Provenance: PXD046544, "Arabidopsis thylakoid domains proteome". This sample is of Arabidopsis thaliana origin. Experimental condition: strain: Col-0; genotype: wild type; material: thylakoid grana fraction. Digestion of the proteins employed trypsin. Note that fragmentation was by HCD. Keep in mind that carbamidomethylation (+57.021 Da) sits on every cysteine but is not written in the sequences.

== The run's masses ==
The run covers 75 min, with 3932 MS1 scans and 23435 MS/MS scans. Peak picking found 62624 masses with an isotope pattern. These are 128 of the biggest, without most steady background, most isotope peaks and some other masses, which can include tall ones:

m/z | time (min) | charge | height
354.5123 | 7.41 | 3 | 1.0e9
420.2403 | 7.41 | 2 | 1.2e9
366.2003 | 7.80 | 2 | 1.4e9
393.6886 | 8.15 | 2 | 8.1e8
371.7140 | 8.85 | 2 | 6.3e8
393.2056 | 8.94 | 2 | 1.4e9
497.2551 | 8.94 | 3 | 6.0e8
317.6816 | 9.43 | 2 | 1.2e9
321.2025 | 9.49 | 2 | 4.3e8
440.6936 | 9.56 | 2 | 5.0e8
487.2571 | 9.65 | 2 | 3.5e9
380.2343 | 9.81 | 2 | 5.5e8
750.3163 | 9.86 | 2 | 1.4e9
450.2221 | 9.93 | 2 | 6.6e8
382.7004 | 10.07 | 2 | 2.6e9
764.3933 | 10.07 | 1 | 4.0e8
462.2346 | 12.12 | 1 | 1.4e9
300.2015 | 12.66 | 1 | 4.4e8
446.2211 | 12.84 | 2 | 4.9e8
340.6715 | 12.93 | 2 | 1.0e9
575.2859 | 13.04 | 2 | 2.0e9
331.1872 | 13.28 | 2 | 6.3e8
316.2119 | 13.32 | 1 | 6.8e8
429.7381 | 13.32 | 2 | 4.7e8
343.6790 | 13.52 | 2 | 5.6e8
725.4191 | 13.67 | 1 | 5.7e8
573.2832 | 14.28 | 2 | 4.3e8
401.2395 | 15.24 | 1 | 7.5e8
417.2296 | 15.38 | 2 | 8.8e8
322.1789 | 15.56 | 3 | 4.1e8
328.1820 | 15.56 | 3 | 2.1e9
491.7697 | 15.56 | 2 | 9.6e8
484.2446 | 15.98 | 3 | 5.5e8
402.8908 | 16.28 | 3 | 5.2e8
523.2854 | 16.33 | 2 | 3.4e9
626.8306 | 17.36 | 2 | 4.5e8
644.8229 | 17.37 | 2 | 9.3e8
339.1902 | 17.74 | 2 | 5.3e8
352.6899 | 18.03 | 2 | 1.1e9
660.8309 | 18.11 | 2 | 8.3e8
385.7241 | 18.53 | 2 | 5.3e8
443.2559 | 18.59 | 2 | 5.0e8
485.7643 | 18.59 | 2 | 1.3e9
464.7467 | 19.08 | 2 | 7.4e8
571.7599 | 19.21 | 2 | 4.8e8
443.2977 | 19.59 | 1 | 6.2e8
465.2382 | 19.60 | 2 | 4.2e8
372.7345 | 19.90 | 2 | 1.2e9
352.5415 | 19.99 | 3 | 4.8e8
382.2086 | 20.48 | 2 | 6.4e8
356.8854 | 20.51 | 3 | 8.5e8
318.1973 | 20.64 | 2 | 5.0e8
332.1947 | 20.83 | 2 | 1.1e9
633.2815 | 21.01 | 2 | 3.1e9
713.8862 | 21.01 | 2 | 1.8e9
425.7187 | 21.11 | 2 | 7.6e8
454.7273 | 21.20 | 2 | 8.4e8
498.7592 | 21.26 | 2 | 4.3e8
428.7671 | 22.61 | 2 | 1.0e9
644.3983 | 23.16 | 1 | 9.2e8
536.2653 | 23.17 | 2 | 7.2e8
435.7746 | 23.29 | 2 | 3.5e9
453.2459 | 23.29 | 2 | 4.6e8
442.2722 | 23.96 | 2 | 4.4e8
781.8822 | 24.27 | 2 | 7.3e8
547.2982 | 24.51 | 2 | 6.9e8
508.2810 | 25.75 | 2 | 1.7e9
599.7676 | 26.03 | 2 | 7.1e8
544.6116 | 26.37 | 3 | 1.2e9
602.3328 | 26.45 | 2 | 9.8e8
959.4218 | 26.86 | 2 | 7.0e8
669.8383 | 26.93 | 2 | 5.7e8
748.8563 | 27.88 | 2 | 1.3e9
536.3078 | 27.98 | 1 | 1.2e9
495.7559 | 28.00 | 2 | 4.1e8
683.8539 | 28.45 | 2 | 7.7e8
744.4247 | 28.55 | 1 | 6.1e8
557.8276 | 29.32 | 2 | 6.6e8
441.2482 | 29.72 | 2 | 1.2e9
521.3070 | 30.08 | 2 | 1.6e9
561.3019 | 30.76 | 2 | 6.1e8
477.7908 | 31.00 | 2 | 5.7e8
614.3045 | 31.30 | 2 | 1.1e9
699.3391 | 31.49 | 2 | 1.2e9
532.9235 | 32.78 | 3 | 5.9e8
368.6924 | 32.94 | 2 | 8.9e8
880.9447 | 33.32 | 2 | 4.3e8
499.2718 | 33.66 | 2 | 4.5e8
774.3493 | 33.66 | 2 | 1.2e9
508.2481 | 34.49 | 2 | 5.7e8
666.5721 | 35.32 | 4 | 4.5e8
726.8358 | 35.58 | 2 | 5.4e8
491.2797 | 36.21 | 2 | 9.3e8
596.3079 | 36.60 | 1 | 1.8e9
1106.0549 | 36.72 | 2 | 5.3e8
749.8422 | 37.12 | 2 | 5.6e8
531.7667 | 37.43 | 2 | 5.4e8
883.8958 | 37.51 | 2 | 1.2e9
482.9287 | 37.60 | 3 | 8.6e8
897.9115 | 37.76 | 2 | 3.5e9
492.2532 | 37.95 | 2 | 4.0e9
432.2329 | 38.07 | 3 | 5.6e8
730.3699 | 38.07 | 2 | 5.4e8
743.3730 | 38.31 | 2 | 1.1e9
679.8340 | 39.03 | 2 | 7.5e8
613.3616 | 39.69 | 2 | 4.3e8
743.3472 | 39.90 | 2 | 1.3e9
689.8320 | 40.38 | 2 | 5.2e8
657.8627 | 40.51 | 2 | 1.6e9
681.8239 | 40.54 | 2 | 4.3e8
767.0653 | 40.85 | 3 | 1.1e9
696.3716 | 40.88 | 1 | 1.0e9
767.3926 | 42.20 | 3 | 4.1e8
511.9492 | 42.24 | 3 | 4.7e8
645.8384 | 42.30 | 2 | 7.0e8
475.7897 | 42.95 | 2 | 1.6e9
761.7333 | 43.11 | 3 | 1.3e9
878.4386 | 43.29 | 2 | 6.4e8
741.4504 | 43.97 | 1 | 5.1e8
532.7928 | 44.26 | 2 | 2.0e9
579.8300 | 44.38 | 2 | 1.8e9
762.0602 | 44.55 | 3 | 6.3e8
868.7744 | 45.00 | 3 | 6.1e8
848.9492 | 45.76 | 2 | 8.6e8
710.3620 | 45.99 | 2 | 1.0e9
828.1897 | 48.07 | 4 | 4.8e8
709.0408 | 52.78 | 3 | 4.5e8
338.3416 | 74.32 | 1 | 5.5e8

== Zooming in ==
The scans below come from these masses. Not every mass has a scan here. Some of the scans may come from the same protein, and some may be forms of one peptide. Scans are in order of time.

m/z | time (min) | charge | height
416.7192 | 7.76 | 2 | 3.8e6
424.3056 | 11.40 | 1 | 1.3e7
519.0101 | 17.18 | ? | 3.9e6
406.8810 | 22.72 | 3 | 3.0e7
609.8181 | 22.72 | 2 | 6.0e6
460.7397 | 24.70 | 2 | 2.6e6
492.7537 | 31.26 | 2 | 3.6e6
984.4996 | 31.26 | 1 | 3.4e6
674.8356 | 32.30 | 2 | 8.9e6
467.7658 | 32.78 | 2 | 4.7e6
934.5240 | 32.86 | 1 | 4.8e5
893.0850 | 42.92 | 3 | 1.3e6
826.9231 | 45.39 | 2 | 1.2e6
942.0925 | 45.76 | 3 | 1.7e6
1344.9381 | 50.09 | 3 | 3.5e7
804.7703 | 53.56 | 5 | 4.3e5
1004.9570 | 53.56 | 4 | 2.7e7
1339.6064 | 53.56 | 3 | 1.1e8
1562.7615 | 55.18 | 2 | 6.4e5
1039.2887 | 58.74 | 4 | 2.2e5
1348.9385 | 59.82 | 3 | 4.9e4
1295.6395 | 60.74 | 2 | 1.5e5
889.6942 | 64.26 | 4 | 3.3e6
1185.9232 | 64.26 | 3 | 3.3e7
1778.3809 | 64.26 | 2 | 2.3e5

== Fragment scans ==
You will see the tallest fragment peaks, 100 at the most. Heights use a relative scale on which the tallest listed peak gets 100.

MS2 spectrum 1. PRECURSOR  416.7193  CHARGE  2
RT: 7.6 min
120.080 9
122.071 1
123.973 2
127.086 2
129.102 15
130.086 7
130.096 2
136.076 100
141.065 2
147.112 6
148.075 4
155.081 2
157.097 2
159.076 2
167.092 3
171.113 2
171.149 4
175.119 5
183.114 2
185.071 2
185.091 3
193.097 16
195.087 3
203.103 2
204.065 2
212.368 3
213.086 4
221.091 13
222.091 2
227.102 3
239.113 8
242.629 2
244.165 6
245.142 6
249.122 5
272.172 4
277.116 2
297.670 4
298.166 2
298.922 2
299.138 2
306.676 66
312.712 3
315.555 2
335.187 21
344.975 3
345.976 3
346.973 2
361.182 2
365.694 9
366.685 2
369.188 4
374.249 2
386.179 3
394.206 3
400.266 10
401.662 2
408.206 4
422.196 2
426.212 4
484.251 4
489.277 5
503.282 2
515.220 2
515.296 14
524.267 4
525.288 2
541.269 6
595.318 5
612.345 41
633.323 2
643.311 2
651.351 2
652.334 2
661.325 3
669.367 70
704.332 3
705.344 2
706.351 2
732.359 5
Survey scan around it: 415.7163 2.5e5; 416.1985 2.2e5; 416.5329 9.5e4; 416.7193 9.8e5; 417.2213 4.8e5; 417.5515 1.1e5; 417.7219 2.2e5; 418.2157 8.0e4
Peptide: YGPDRPK
How sure: 0.99
Alternative assignments: -
Matched peaks: y_1 +K at 147.112, y_2 +P at 244.165, y_3 +R at 400.266, y_4 +D at 515.296, y_5 +P at 612.345, y_5++ at 306.676, y_6 +G at 669.367, y_6++ at 335.187, b_2 +YG at 221.091, y_1-H2O at 129.102, y_1-NH3 at 130.086, y_5-NH3 at 595.318, y_5-H2O++ at 297.670, y_5-NH3++ at 298.166, y_6-H2O at 651.351, y_6-NH3 at 652.334, a_2 at 193.097, precursor-NH3++ at 408.206, int. GP-CO at 127.086, int. GP at 155.081, int. PD-CO at 185.091, int. PD at 213.086, int. PDR at 369.188, Imm-Y at 136.076

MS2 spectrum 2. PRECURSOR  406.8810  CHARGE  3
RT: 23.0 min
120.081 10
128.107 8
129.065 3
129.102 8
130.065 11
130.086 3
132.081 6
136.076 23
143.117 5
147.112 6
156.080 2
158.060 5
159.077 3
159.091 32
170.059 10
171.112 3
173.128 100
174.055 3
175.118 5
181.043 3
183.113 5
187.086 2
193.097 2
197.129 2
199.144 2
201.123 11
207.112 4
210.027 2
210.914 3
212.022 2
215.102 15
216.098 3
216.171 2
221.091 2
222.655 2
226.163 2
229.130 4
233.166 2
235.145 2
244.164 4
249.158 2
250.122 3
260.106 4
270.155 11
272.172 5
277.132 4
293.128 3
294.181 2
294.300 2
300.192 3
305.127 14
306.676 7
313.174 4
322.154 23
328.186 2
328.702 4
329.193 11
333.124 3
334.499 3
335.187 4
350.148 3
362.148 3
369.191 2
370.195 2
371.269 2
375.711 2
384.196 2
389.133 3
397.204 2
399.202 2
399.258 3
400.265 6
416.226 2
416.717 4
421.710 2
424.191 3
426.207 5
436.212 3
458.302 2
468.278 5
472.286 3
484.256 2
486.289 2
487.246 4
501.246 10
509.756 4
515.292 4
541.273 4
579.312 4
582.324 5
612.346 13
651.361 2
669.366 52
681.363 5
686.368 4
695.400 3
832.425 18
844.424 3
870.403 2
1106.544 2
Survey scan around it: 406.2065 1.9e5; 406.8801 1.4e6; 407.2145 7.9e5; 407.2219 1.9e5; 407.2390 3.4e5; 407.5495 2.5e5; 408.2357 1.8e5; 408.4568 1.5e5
Relative to scan 1, the neutral mass is about 386.20 Da heavier. Shared peaks include that scan's y_1, y_2, y_3, y_4, y_5, y_5++, y_6 and y_6++.
Peptide: SIWYGPDRPK
How sure: 0.99
Alternative assignments: -
Matched peaks: y_1 +K at 147.112, y_2 +P at 244.164, y_3 +R at 400.265, y_4 +D at 515.292, y_5 +P at 612.346, y_5++ at 306.676, y_6 +G at 669.366, y_6++ at 335.187, y_7 +Y at 832.425, y_7++ at 416.717, y_8++ +W at 509.756, b_2 +SI at 201.123, y_1-H2O at 129.102, y_1-NH3 at 130.086, y_6-H2O at 651.361, y_8-NH3++ at 501.246, b_2-H2O at 183.113, b_3-H2O at 369.191, a_2 at 173.128, int. YG-CO at 193.097, int. YG at 221.091, int. WY-CO at 322.154, int. WY at 350.148, int. GPDR at 426.207, Imm-Y at 136.076, Imm-W at 159.091

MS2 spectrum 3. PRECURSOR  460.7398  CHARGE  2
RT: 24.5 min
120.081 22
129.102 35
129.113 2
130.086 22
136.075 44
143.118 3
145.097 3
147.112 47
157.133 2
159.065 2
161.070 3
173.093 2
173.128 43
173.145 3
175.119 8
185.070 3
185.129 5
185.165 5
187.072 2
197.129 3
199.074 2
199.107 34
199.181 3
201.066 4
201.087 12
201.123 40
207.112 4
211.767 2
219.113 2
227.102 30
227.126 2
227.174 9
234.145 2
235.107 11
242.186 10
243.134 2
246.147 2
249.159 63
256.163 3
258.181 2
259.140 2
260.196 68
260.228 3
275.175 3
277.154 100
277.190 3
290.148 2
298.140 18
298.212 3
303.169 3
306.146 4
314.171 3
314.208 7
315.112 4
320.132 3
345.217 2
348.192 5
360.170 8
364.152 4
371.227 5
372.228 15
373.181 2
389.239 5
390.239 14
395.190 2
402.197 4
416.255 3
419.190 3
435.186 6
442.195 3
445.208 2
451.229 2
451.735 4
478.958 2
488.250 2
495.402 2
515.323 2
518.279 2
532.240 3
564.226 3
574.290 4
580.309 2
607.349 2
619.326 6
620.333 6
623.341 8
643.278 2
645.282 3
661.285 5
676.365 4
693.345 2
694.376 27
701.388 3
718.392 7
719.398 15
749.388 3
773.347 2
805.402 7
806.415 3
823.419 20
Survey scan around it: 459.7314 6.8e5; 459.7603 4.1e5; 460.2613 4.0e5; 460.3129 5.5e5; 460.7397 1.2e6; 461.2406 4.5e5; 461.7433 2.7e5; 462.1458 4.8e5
Peptide: PEAFSELK
How sure: 0.99
Alternative assignments: -
Matched peaks: y_1 +K at 147.112, y_2 +L at 260.196, y_3 +E at 389.239, y_5 +FS at 623.341, y_6 +A at 694.376, y_7 +E at 823.419, b_2 +PE at 227.102, b_3 +A at 298.140, b_4 +F at 445.208, b_5 +S at 532.240, b_6 +E at 661.285, y_1-H2O at 129.102, y_1-NH3 at 130.086, y_2-H2O at 242.186, y_3-H2O at 371.227, y_5-H2O++ at 303.169, y_6-H2O at 676.365, y_7-H2O at 805.402, b_6-H2O at 643.278, a_2 at 199.107, precursor-H2O++ at 451.735, int. AFS at 306.146, int. FSE at 364.152, int. EAFS at 435.186, Imm-F at 120.081

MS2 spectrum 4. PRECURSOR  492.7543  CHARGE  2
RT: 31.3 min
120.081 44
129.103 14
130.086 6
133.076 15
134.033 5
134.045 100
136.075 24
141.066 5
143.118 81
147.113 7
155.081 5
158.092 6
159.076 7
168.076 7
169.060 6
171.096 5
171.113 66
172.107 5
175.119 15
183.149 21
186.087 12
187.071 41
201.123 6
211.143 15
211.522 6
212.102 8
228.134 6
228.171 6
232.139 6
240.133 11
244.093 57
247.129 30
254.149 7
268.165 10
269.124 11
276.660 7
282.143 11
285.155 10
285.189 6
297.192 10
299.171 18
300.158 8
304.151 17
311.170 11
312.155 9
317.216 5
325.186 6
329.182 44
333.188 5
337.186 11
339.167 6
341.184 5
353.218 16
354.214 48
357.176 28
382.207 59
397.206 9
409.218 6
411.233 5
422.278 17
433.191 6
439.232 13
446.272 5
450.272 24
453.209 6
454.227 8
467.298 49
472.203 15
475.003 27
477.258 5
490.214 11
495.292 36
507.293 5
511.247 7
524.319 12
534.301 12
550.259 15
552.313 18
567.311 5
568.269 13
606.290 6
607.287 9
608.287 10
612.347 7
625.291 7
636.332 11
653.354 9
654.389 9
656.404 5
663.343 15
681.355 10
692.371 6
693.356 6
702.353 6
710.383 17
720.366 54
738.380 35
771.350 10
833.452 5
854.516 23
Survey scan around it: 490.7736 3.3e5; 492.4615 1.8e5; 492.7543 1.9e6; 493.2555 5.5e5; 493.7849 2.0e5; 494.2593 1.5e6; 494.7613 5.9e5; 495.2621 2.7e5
Peptide: IGGGPLGEGLD
How sure: 0.99
Alternative assignments: -
Matched peaks: y_1 +D at 134.045, y_2 +L at 247.129, y_3 +G at 304.151, y_4 +E at 433.191, y_5 +G at 490.214, b_2 +IG at 171.113, b_3 +G at 228.134, b_4 +G at 285.155, b_5 +P at 382.207, b_6 +L at 495.292, b_7 +G at 552.313, b_8 +E at 681.355, b_9 +G at 738.380, y_5-H2O at 472.203, b_7-H2O at 534.301, b_8-H2O at 663.343, b_9-H2O at 720.366, b_10-H2O at 833.452, a_2 at 143.118, a_5 at 354.214, a_6 at 467.298, a_7 at 524.319, a_9 at 710.383, int. GGP at 212.102, int. GEG at 244.093, int. GPL at 268.165, int. GGGP at 269.124, int. LGE-H2O at 282.143, int. LGE at 300.158, int. GGPL at 325.186, int. LGEG at 357.176, int. PLGE at 397.206, int. PLGEG at 454.227, int. PLGEGL at 567.311

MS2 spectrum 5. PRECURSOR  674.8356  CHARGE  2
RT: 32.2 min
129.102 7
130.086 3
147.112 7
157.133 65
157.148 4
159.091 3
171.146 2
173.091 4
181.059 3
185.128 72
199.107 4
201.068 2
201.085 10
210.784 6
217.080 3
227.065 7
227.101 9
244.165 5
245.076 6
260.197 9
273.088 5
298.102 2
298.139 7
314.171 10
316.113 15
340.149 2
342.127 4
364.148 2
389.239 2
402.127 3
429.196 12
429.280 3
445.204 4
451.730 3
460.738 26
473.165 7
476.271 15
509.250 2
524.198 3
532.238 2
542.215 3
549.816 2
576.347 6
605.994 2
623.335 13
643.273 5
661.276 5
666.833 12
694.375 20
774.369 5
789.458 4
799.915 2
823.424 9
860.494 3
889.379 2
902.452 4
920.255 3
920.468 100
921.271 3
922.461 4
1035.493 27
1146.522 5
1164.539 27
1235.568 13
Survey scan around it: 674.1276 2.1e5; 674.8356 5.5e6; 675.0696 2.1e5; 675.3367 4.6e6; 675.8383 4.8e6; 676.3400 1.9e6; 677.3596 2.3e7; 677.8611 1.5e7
Compared with scan 3, this peptide measures about 428.19 Da heavier. The peaks in common include scan 3's y_1, y_2, y_3, y_5, y_6 and y_7.
Peptide: LAEDPEAFSELK
How sure: 0.99
Alternative assignments: -
Matched peaks: y_1 +K at 147.112, y_2 +L at 260.197, y_3 +E at 389.239, y_4 +S at 476.271, y_5 +F at 623.335, y_6 +A at 694.375, y_7 +E at 823.424, y_8 +P at 920.468, y_8++ at 460.738, y_9 +D at 1035.493, y_10 +E at 1164.539, y_11 +A at 1235.568, b_2 +LA at 185.128, b_3 +E at 314.171, b_4 +D at 429.196, y_1-H2O at 129.102, y_1-NH3 at 130.086, y_8-H2O at 902.452, y_8-H2O++ at 451.730, y_9-H2O++ at 509.250, y_10-H2O at 1146.522, a_2 at 157.133, int. AE-CO at 173.091, int. PE-CO at 199.107, int. AE at 201.085, int. SE at 217.080, int. ED-H2O at 227.065, int. PE at 227.101, int. ED at 245.076, int. AED-H2O at 298.102, int. PEA at 298.139, int. AED at 316.113, int. EDP at 342.127, int. FSE at 364.148, int. PEAF at 445.204, int. PEAFS at 532.238

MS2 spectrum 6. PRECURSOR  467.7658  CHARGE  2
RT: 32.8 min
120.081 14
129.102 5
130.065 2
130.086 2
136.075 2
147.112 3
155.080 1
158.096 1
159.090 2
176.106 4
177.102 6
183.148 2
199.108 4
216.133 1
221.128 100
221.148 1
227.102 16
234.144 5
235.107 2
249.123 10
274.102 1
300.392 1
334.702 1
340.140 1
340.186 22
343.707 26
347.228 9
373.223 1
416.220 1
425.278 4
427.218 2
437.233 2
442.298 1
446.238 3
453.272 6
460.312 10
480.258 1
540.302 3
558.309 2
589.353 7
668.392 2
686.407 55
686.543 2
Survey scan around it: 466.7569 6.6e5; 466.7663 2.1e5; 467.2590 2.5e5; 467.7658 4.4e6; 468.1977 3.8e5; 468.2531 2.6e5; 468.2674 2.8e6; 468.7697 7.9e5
Peptide: TFPEILSK
How sure: 0.99
Alternative assignments: -
Matched peaks: y_1 +K at 147.112, y_2 +S at 234.144, y_3 +L at 347.228, y_4 +I at 460.312, y_5 +E at 589.353, y_6 +P at 686.407, y_6++ at 343.707, b_2 +TF at 249.123, y_1-H2O at 129.102, y_1-NH3 at 130.086, y_2-H2O at 216.133, y_4-H2O at 442.298, y_6-H2O at 668.392, y_6-H2O++ at 334.702, a_2 at 221.128, int. PE-CO at 199.108, int. PE at 227.102, int. PEI at 340.186, int. PEIL at 453.272, int. PEILS at 540.302, Imm-F at 120.081

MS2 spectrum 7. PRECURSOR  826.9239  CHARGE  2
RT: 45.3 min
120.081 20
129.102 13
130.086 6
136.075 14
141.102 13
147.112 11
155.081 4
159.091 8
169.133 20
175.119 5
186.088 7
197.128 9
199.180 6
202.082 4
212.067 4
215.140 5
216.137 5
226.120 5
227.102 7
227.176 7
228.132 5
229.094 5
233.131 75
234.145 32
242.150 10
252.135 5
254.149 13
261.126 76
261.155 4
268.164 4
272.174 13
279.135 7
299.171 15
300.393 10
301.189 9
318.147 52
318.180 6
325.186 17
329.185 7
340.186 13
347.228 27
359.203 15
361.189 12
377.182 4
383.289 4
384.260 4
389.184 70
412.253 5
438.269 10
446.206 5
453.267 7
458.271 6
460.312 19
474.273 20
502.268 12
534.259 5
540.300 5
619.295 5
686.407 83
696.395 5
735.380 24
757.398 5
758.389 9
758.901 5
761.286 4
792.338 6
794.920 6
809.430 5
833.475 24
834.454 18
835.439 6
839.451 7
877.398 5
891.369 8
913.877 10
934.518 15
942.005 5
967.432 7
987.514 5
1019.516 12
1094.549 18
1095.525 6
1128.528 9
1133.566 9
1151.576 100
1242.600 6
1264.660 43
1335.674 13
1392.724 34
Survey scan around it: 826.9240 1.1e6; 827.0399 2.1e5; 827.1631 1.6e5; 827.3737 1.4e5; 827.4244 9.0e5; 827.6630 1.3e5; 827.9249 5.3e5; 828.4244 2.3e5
Relative to scan 6, the neutral mass is about 718.32 Da heavier. Recurring here: scan 6's y_1, y_2, y_3, y_4 and y_6. Shifted by that mass: scan 6's b_2 to 967.432 (b_9 here).
Peptide: M(ox)LGALGCTFPEILSK
How sure: 0.99
Alternative assignments: -
Matched peaks: y_1 +K at 147.112, y_2 +S at 234.145, y_3 +L at 347.228, y_4 +I at 460.312, y_6 +PE at 686.407, y_7 +F at 833.475, y_8 +T at 934.518, y_9 +C at 1094.549, y_10 +G at 1151.576, y_11 +L at 1264.660, y_13 +GA at 1392.724, b_2 +M(ox)L at 261.126, b_3 +G at 318.147, b_4 +A at 389.184, b_5 +L at 502.268, b_9 at 967.432, y_1-H2O at 129.102, y_1-NH3 at 130.086, y_2-H2O at 216.137, y_10-H2O at 1133.566, b_2-CH4SO at 197.128, b_3-CH4SO at 254.149, b_4-CH4SO at 325.186, b_5-CH4SO at 438.269, a_2 at 233.131, a_4 at 361.189, a_5 at 474.273, precursor-CH4SO++ at 794.920, int. IL-CO at 199.180, int. PE at 227.102, int. IL at 227.176, int. LGA at 242.150, int. GALG at 299.171, int. PEI at 340.186, int. PEIL at 453.267, int. PEILS at 540.300, Imm-F at 120.081

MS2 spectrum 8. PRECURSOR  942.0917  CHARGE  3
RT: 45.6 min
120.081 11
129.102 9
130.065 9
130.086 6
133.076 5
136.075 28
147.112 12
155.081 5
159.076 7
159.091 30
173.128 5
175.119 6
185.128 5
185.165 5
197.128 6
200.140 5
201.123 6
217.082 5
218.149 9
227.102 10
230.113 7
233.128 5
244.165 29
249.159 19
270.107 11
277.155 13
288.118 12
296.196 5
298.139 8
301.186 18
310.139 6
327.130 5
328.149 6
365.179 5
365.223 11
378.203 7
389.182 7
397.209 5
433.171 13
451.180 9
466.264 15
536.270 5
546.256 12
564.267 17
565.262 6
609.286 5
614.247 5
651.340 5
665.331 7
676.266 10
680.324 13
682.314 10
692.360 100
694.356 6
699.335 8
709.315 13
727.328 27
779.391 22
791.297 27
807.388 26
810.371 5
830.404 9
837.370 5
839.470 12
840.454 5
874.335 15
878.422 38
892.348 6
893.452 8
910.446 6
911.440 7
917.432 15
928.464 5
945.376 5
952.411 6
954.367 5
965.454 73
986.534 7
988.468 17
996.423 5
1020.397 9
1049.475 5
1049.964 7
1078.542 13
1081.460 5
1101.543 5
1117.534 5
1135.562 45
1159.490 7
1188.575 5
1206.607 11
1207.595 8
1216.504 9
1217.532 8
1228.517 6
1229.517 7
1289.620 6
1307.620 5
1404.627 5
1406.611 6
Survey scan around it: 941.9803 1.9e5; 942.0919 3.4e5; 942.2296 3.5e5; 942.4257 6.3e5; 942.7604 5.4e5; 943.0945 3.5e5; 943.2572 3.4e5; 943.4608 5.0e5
Peptide: YLTGEYPGDYGWDTAGLSADPETFAK
How sure: 0.99
Alternative assignments: -
Matched peaks: y_1 +K at 147.112, y_2 +A at 218.149, y_3 +F at 365.223, y_4 +T at 466.264, y_6 +PE at 692.360, y_7 +D at 807.388, y_8 +A at 878.422, y_9 +S at 965.454, y_10 +L at 1078.542, y_11 +G at 1135.562, y_12 +A at 1206.607, y_20++ at 1049.475, b_2 +YL at 277.155, b_3 +T at 378.203, b_5 +GE at 564.267, b_6 +Y at 727.328, b_9 +PGD at 996.423, b_10 +Y at 1159.490, b_11 +G at 1216.504, y_1-H2O at 129.102, y_1-NH3 at 130.086, y_2-H2O at 200.140, y_2-NH3 at 201.123, y_12-H2O at 1188.575, y_13-H2O at 1289.620, b_5-H2O at 546.256, b_6-H2O at 709.315, a_2 at 249.159, a_5 at 536.270, a_6 at 699.335, int. PG at 155.081, int. TG at 159.076, int. DT at 217.082, int. PE at 227.102, int. TAG at 230.113, int. PGD at 270.107, int. TGE at 288.118, int. PET-H2O at 310.139, int. PET at 328.149, int. YPGD at 433.171, int. TGEY at 451.180, Imm-F at 120.081, Imm-Y at 136.075, Imm-W at 159.091

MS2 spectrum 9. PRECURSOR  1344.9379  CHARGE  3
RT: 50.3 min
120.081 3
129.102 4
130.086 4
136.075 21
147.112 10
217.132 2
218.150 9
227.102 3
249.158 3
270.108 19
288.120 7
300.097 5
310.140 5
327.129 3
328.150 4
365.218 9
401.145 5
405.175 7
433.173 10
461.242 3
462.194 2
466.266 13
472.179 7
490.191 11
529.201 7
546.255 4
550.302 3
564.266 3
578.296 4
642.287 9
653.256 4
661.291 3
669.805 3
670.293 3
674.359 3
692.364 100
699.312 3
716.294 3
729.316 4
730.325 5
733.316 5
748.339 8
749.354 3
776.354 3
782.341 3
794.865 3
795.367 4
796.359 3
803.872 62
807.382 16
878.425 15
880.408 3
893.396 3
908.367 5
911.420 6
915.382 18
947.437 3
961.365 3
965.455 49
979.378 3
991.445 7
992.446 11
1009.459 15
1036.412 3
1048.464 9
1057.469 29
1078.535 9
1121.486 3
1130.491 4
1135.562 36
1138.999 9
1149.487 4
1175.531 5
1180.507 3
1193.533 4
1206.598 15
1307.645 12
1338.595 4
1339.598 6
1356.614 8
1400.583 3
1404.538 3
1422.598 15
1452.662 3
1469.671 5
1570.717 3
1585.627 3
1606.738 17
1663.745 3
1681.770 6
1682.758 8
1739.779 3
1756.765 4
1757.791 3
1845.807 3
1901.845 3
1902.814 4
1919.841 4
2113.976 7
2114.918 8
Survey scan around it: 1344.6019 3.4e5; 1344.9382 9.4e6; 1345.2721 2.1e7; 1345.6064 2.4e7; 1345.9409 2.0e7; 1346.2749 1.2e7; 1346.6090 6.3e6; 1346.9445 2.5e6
Compared with scan 8, this peptide measures about 1208.54 Da heavier. Shared peaks include that scan's y_4, y_6, y_7, y_8, y_9, y_10, y_11 and y_12.
Peptide: YLGPFSENTPSYLTGEYPGDYGW(ox)DTAGLSADPETFAK
How sure: 0.65
Alternative assignments: YLGPFSENTPSYLTGEYP(ox)GDYGWDTAGLSADPETFAK, probability 0.05
The site of the modification is ambiguous.
Matched peaks (first sequence): y_1 +K at 147.112, y_2 +A at 218.150, y_3 +F at 365.218, y_4 +T at 466.266, y_6 +PE at 692.364, y_7 +D at 807.382, y_8 +A at 878.425, y_9 +S at 965.455, y_10 +L at 1078.535, y_11 +G at 1135.562, y_12 +A at 1206.598, y_13 +T at 1307.645, y_16 +GW(ox)D at 1681.770, y_20++ at 1057.469, y_21++ +Y at 1138.999, b_5 at 578.296, b_9 at 1009.459, b_11 +PS at 1193.533, b_12 +Y at 1356.614, y_1-H2O at 129.102, y_1-NH3 at 130.086, y_9-H2O at 947.437, y_15-H2O at 1606.738, y_15-H2O++ at 803.872, y_16-H2O at 1663.745, y_20-H2O++ at 1048.464, y_21-NH3++ at 1130.491, b_7-H2O at 776.354, b_9-H2O at 991.445, b_11-H2O at 1175.531, b_12-H2O at 1338.595, b_13-NH3 at 1452.662, b_16-NH3 at 1739.779, b_17-H2O at 1901.845, a_2 at 249.158, a_5 at 550.302, int. PE at 227.102, int. PGD at 270.108, int. TGE at 288.120, int. PET-H2O at 310.140, int. PET at 328.150, int. YPGD at 433.173, int. PSYL at 461.242, int. W(ox)DTA at 490.191, int. PETFA at 546.255, Imm-F at 120.081, Imm-Y at 136.075, b_12-H2O 13C at 1339.598

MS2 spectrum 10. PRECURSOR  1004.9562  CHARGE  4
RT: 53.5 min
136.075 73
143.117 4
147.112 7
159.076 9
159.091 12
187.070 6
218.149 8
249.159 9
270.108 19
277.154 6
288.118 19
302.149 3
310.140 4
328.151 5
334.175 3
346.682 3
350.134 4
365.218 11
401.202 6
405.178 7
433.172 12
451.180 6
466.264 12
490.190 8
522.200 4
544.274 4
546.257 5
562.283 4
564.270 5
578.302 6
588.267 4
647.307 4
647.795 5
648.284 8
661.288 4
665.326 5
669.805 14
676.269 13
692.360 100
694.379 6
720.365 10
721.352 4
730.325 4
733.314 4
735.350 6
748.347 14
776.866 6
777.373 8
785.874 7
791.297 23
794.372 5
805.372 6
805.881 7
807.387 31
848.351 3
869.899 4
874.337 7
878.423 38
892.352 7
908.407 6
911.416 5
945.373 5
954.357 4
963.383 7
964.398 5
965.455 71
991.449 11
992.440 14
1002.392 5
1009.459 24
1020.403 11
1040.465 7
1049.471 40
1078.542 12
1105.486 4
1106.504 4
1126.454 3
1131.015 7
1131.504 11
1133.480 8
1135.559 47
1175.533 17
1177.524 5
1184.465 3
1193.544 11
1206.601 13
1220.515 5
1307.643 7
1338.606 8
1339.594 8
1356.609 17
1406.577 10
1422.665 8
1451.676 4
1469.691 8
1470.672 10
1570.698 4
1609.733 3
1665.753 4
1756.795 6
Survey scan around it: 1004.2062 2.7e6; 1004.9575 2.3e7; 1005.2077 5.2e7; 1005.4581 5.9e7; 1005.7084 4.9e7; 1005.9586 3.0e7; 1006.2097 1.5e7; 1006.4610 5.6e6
Against scan 8, the neutral mass is about 1192.54 Da heavier. The peaks in common include scan 8's y_6, y_7, y_8, y_9, y_10, y_11, y_12 and y_20++. Moved by the same mass: that scan's b_5 to 1756.795 (b_16 here).
Peptide: YLGPFSENTPSYLTGEYPGDYGWDTAGLSADPETFAK
How sure: 0.99
Alternative assignments: -
Matched peaks: y_1 +K at 147.112, y_2 +A at 218.149, y_3 +F at 365.218, y_4 +T at 466.264, y_6 +PE at 692.360, y_6++ at 346.682, y_7 +D at 807.387, y_8 +A at 878.423, y_9 +S at 965.455, y_10 +L at 1078.542, y_11 +G at 1135.559, y_12 +A at 1206.601, y_13 +T at 1307.643, y_14 +D at 1422.665, y_16 +GW at 1665.753, y_20++ at 1049.471, b_2 +YL at 277.154, b_3 +G at 334.175, b_5 +PF at 578.302, b_6 +S at 665.326, b_7 +E at 794.372, b_8 +N at 908.407, b_9 +T at 1009.459, b_10 +P at 1106.504, b_11 +S at 1193.544, b_12 +Y at 1356.609, b_13 +L at 1469.691, b_16 +TGE at 1756.795, y_20-H2O++ at 1040.465, b_9-H2O at 991.449, b_9-NH3 at 992.440, b_11-H2O at 1175.533, b_12-H2O at 1338.606, b_12-NH3 at 1339.594, b_13-H2O at 1451.676, b_15-H2O at 1609.733, a_2 at 249.159, int. TG at 159.076, int. GE at 187.070, int. PGD at 270.108, int. TGE at 288.118, int. GPF at 302.149, int. PET-H2O at 310.140, int. PET at 328.151, int. GEY at 350.134, int. LTGE at 401.202, int. YPGD at 433.172, int. TGEY at 451.180, int. PGDYG at 490.190, int. DYGW at 522.200, int. PETFA at 546.257, int. PSYLT at 562.283, int. PGDYGW at 676.269, Imm-Y at 136.075, Imm-W at 159.091

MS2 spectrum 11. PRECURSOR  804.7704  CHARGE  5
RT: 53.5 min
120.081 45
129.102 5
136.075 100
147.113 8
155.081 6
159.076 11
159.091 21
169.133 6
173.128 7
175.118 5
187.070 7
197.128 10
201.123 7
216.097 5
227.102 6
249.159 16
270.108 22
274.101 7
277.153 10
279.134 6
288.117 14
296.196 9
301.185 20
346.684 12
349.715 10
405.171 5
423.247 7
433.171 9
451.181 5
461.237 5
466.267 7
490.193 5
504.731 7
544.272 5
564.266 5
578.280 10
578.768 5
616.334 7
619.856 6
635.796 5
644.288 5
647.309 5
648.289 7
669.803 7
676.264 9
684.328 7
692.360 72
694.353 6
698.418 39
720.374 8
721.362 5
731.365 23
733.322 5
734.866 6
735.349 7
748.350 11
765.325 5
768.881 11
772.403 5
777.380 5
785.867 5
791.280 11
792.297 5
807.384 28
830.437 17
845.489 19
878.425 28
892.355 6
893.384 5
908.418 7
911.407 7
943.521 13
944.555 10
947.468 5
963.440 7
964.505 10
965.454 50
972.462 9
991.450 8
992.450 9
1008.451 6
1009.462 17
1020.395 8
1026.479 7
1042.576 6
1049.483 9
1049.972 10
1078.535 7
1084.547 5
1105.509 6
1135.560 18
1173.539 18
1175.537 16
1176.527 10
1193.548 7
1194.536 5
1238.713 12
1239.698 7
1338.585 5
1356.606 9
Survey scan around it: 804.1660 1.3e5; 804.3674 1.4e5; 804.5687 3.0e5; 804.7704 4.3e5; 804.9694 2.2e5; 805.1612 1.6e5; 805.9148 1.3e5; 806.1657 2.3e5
Peptide: YLGPFSENTPSYLTGEYPGDYGWDTAGLSADPETFAK as its M+3 isotope
How sure: 0.90
Alternative assignments: -
Matched peaks: y_1 +K at 147.113, y_4 +TFA at 466.267, y_6 +PE at 692.360, y_6++ at 346.684, y_7 +D at 807.384, y_8 +A at 878.425, y_9 +S at 965.454, y_10 +L at 1078.535, y_11 +G at 1135.560, y_20++ at 1049.483, b_2 +YL at 277.153, b_8 at 908.418, b_9 +T at 1009.462, b_11 +PS at 1193.548, b_12 +Y at 1356.606, y_1-H2O at 129.102, y_2-NH3 at 201.123, y_5-NH3 at 578.280, y_18-H2O++ at 963.440, b_6-H2O at 647.309, b_9-H2O at 991.450, b_11-H2O at 1175.537, b_11-NH3 at 1176.527, b_12-H2O at 1338.585, a_2 at 249.159, int. GP at 155.081, int. TG at 159.076, int. GE at 187.070, int. NT at 216.097, int. PE at 227.102, int. PGD at 270.108, int. SAD at 274.101, int. TGE at 288.117, int. YPGD at 433.171, int. TGEY at 451.181, int. PSYL at 461.237, int. PGDYG at 490.193, Imm-F at 120.081, Imm-Y at 136.075, Imm-W at 159.091, b_9-H2O 13C at 992.450

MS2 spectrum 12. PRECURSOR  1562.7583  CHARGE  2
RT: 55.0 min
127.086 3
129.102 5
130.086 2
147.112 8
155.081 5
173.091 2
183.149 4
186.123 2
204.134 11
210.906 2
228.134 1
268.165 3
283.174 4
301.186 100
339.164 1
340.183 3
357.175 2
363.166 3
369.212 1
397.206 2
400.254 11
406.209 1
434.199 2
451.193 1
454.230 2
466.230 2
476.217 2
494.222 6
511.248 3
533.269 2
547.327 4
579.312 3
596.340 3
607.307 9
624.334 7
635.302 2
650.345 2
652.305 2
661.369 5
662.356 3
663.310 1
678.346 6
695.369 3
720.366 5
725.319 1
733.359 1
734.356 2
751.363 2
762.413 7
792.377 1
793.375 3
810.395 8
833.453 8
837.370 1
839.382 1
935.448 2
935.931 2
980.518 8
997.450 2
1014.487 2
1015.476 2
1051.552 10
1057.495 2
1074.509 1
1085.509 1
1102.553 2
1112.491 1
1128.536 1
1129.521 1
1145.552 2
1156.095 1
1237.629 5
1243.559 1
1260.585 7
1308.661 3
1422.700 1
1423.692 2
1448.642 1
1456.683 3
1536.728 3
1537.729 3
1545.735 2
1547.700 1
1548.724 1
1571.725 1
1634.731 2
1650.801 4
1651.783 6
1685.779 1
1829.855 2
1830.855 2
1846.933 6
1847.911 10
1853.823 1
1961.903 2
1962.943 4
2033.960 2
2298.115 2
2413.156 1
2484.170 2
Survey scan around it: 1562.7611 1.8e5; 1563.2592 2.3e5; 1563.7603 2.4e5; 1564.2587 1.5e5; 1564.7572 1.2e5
Peptide: unassigned

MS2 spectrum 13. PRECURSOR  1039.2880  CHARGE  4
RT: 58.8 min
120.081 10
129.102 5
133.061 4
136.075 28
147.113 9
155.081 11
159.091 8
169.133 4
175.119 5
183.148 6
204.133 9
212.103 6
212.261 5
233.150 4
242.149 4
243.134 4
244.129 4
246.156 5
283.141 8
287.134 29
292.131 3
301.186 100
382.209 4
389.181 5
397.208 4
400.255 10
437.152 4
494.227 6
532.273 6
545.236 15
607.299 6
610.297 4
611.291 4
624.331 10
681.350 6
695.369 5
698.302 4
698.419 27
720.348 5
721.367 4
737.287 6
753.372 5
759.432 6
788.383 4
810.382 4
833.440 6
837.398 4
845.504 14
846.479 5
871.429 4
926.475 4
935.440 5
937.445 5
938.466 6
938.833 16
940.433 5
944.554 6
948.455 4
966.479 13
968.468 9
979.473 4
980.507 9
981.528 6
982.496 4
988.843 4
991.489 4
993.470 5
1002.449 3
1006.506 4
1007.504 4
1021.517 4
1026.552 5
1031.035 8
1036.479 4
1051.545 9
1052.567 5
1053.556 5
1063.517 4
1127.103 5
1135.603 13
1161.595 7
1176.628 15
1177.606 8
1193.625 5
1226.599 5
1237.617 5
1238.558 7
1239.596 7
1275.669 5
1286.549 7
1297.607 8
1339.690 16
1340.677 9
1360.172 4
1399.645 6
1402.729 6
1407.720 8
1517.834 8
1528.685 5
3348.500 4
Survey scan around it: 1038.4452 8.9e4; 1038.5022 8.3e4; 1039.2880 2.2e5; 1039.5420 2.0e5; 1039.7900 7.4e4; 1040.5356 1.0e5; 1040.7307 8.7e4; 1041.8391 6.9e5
Peptide: IGGGPLGEGLDPLYPGGAFDPLN(deam)LAEDPEAFSELKVKELK
How sure: 0.40
Alternative assignments: IGGGPLGEGLDPLYPGGAFDPLNLAEDPEAFSELKVKELK as its M+1 isotope, probability 0.20
Either deamidation, or the instrument picked a heavier isotope.
Matched peaks (first sequence): y_1 +K at 147.113, y_13 at 1517.834, y_13++ at 759.432, y_18++ at 1031.035, y_21++ +DPL at 1193.625, b_5 at 382.209, b_8 +LGE at 681.350, b_11 +GLD at 966.479, b_13 +PL at 1176.628, b_14 +Y at 1339.690, y_1-H2O at 129.102, y_20-H2O++ at 1127.103, b_10-H2O at 833.440, Imm-F at 120.081, Imm-Y at 136.075

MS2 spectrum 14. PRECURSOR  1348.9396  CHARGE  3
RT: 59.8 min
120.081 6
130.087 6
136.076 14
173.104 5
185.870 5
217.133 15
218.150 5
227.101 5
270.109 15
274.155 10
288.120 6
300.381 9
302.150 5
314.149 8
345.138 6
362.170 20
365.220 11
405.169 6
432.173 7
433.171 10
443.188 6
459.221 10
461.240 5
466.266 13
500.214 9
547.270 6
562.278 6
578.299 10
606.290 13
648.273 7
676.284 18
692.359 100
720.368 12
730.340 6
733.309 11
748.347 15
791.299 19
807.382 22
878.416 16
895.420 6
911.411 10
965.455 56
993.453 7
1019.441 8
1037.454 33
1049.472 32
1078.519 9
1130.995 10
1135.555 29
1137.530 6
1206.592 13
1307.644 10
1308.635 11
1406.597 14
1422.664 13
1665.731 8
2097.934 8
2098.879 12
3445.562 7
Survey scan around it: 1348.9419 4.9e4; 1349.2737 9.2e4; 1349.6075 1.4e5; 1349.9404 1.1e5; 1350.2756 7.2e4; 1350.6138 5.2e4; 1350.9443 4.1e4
Peptide: (fo)-YLGPFSENTPSYLTGEYPGDYGWDTAGLSADPETFAK
How sure: 0.40
Alternative assignments: -
Matched peaks: y_2 +AK at 218.150, y_3 +F at 365.220, y_4 +T at 466.266, y_6 +PE at 692.359, y_7 +D at 807.382, y_8 +A at 878.416, y_9 +S at 965.455, y_11 +GL at 1135.555, y_12 +A at 1206.592, y_13 +T at 1307.644, y_14 +D at 1422.664, y_20 at 2097.934, y_20++ at 1049.472, y_21++ +Y at 1130.995, b_3 +(fo)-YLG at 362.170, b_4 +P at 459.221, b_5 +F at 606.290, b_9 at 1037.454, y_1-NH3 at 130.087, b_9-H2O at 1019.441, a_5 at 578.299, int. PE at 227.101, int. PGD at 270.109, int. TGE at 288.120, int. GPF at 302.150, int. ENT at 345.138, int. SENT at 432.173, int. YPGD at 433.171, int. PSYL at 461.240, Imm-F at 120.081, Imm-Y at 136.076

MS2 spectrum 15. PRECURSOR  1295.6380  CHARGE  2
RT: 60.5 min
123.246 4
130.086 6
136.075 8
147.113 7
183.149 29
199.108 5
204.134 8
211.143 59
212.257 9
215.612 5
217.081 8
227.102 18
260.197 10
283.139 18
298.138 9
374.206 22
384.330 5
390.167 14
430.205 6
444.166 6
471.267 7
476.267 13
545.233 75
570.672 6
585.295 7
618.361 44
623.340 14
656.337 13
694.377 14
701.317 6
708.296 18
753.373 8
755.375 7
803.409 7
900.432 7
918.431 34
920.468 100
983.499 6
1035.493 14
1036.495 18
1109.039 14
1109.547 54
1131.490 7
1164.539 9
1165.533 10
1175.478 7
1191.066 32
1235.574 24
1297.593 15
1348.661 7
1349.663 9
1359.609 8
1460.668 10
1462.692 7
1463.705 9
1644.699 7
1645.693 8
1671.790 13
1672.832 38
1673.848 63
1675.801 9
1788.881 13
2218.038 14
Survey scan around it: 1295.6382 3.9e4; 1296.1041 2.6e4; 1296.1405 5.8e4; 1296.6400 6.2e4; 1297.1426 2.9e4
Compared with scan 5, the neutral mass is about 1241.60 Da heavier. The peaks in common include that scan's y_2, y_4, y_5, y_6, y_8, y_9, y_10 and y_11.
Peptide: PLYPGGAFDPLNLAEDPEAFSELK
How sure: 0.99
Alternative assignments: -
Matched peaks: y_1 +K at 147.113, y_2 +L at 260.197, y_4 +SE at 476.267, y_5 +F at 623.340, y_6 +A at 694.377, y_8 +PE at 920.468, y_9 +D at 1035.493, y_10 +E at 1164.539, y_11 +A at 1235.574, y_12 +L at 1348.661, y_13 +N at 1462.692, y_15 +PL at 1672.832, y_21++ at 1109.039, b_2 +PL at 211.143, b_3 +Y at 374.206, b_4 +P at 471.267, b_6 +GG at 585.295, b_7 +A at 656.337, b_8 +F at 803.409, b_9 +D at 918.431, y_1-NH3 at 130.086, b_9-H2O at 900.432, a_2 at 183.149, int. PE-CO at 199.108, int. SE at 217.081, int. PE at 227.102, int. PGGA at 283.139, int. PEA at 298.138, int. PGGAF at 430.205, int. PGGAFD at 545.233, Imm-Y at 136.075, y_9 13C at 1036.495, y_10 13C at 1165.533, y_12 13C at 1349.663, y_13 13C at 1463.705, y_15 13C at 1673.848

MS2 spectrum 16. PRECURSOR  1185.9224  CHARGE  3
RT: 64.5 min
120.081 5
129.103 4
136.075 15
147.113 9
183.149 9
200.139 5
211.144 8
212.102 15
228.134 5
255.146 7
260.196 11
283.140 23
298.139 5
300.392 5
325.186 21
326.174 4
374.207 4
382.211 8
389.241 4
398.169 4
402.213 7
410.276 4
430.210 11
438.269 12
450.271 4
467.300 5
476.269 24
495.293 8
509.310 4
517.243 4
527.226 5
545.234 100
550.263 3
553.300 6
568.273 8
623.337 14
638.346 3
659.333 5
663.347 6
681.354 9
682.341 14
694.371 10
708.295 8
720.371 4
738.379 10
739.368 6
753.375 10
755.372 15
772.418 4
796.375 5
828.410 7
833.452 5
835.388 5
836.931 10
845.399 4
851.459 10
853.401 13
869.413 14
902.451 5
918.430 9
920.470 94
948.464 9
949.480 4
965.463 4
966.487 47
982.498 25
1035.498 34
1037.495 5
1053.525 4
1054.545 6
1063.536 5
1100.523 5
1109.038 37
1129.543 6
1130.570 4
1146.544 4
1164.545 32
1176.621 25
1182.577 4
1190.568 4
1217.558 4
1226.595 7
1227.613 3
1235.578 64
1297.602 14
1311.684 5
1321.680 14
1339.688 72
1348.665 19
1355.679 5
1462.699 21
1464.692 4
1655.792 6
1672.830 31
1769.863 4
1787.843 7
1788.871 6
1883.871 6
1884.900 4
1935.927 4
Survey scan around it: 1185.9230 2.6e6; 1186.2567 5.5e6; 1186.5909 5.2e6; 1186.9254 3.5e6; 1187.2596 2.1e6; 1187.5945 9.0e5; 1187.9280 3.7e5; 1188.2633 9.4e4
Compared with scan 15, the neutral mass is about 965.48 Da heavier. The peaks in common include scan 15's y_8, y_9, y_10, y_11, y_12, y_13, y_15 and y_21++. Shifted by that mass: that scan's b_2 to 1176.621 (b_13 here), b_3 to 1339.688 (b_14 here).
Peptide: IGGGPLGEGLDPLYPGGAFDPLNLAEDPEAFSELK
How sure: 0.99
Alternative assignments: -
Matched peaks: y_1 +K at 147.113, y_2 +L at 260.196, y_3 +E at 389.241, y_4 +S at 476.269, y_5 +F at 623.337, y_6 +A at 694.371, y_8 +PE at 920.470, y_9 +D at 1035.498, y_10 +E at 1164.545, y_11 +A at 1235.578, y_12 +L at 1348.665, y_13 +N at 1462.699, y_15 +PL at 1672.830, y_15++ at 836.931, y_16 +D at 1787.843, y_21++ at 1109.038, y_22++ +Y at 1190.568, b_3 +IGG at 228.134, b_5 +GP at 382.211, b_6 +L at 495.293, b_8 +GE at 681.354, b_9 +G at 738.379, b_10 +L at 851.459, b_11 +D at 966.487, b_12 +P at 1063.536, b_13 +L at 1176.621, b_14 +Y at 1339.688, y_1-H2O at 129.103, y_8-H2O at 902.451, y_10-H2O at 1146.544, y_11-H2O at 1217.558, y_15-NH3 at 1655.792, y_15-NH3++ at 828.410, y_16-H2O at 1769.863, y_21-NH3++ at 1100.523, b_8-H2O at 663.347, b_9-H2O at 720.371, b_10-H2O at 833.452, b_11-H2O at 948.464, b_14-H2O at 1321.680, a_3 at 200.139, a_6 at 467.300, a_14 at 1311.684, int. PL-CO at 183.149, int. PL at 211.144, int. GGP at 212.102, int. PGGA at 283.140, int. PEA at 298.139, int. PLN at 325.186, int. PLY at 374.207, int. PGGAF at 430.210, int. PLNL at 438.269, int. PLNLA at 509.310, int. PGGAFD at 545.234, int. PLNLAE at 638.346, Imm-F at 120.081, Imm-Y at 136.075

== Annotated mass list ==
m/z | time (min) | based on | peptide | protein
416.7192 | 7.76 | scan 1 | YGPDRPK | LHCB2.4 (or a close relative)
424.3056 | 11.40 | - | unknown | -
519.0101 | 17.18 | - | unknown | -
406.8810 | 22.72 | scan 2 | SIWYGPDRPK | LHCB2.4 (or a close relative)
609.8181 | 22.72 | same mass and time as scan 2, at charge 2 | SIWYGPDRPK | LHCB2.4 (or a close relative)
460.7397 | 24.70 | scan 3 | PEAFSELK | LHCB2.4 (or a close relative)
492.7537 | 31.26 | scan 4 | IGGGPLGEGLD | LHCB2.4 (or a close relative)
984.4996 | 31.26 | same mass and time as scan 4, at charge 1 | IGGGPLGEGLD | LHCB2.4 (or a close relative)
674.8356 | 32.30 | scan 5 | LAEDPEAFSELK | LHCB2.4 (or a close relative)
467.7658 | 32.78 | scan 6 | TFPEILSK | LHCB2.4 (or a close relative)
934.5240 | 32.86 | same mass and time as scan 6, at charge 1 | TFPEILSK | LHCB2.4 (or a close relative)
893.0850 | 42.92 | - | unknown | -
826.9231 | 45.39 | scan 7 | M(ox)LGALGCTFPEILSK | LHCB2.4 (or a close relative)
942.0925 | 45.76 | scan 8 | YLTGEYPGDYGWDTAGLSADPETFAK | LHCB2.4 (or a close relative)
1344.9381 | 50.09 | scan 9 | YLGPFSENTPSYLTGEYPGDYGW(ox)DTAGLSADPETFAK (uncertain) | LHCB2.4 (or a close relative), if the peptide is right
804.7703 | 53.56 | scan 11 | YLGPFSENTPSYLTGEYPGDYGWDTAGLSADPETFAK as its M+3 isotope | LHCB2.4 (or a close relative)
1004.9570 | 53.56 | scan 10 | YLGPFSENTPSYLTGEYPGDYGWDTAGLSADPETFAK | LHCB2.4 (or a close relative)
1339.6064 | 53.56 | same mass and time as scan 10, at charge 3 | YLGPFSENTPSYLTGEYPGDYGWDTAGLSADPETFAK | LHCB2.4 (or a close relative)
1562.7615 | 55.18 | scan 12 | unknown | -
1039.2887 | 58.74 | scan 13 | IGGGPLGEGLDPLYPGGAFDPLN(deam)LAEDPEAFSELKVKELK (only a guess) | LHCB2.4 (or a close relative), if the peptide is right
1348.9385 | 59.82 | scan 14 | (fo)-YLGPFSENTPSYLTGEYPGDYGWDTAGLSADPETFAK (only a guess) | LHCB2.4 (or a close relative), if the peptide is right
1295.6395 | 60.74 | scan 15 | PLYPGGAFDPLNLAEDPEAFSELK | LHCB2.4 (or a close relative)
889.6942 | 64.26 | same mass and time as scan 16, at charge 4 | IGGGPLGEGLDPLYPGGAFDPLNLAEDPEAFSELK | LHCB2.4 (or a close relative)
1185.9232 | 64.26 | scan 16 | IGGGPLGEGLDPLYPGGAFDPLNLAEDPEAFSELK | LHCB2.4 (or a close relative)
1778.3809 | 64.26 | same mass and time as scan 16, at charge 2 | IGGGPLGEGLDPLYPGGAFDPLNLAEDPEAFSELK | LHCB2.4 (or a close relative)

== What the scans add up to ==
- Scans 1, 2, 3, 4, 5, 6, 7, 8, 10, 11, 15 and 16: 11 peptides of Chlorophyll a-b binding protein 2.4, chloroplastic (LHCB2.4, Q9XF87). These scans cover residues 48-94, 107-121 and 177-211 of its 266 residues. Each could also come from a close relative. Scans 9, 13 and 14 may belong here too.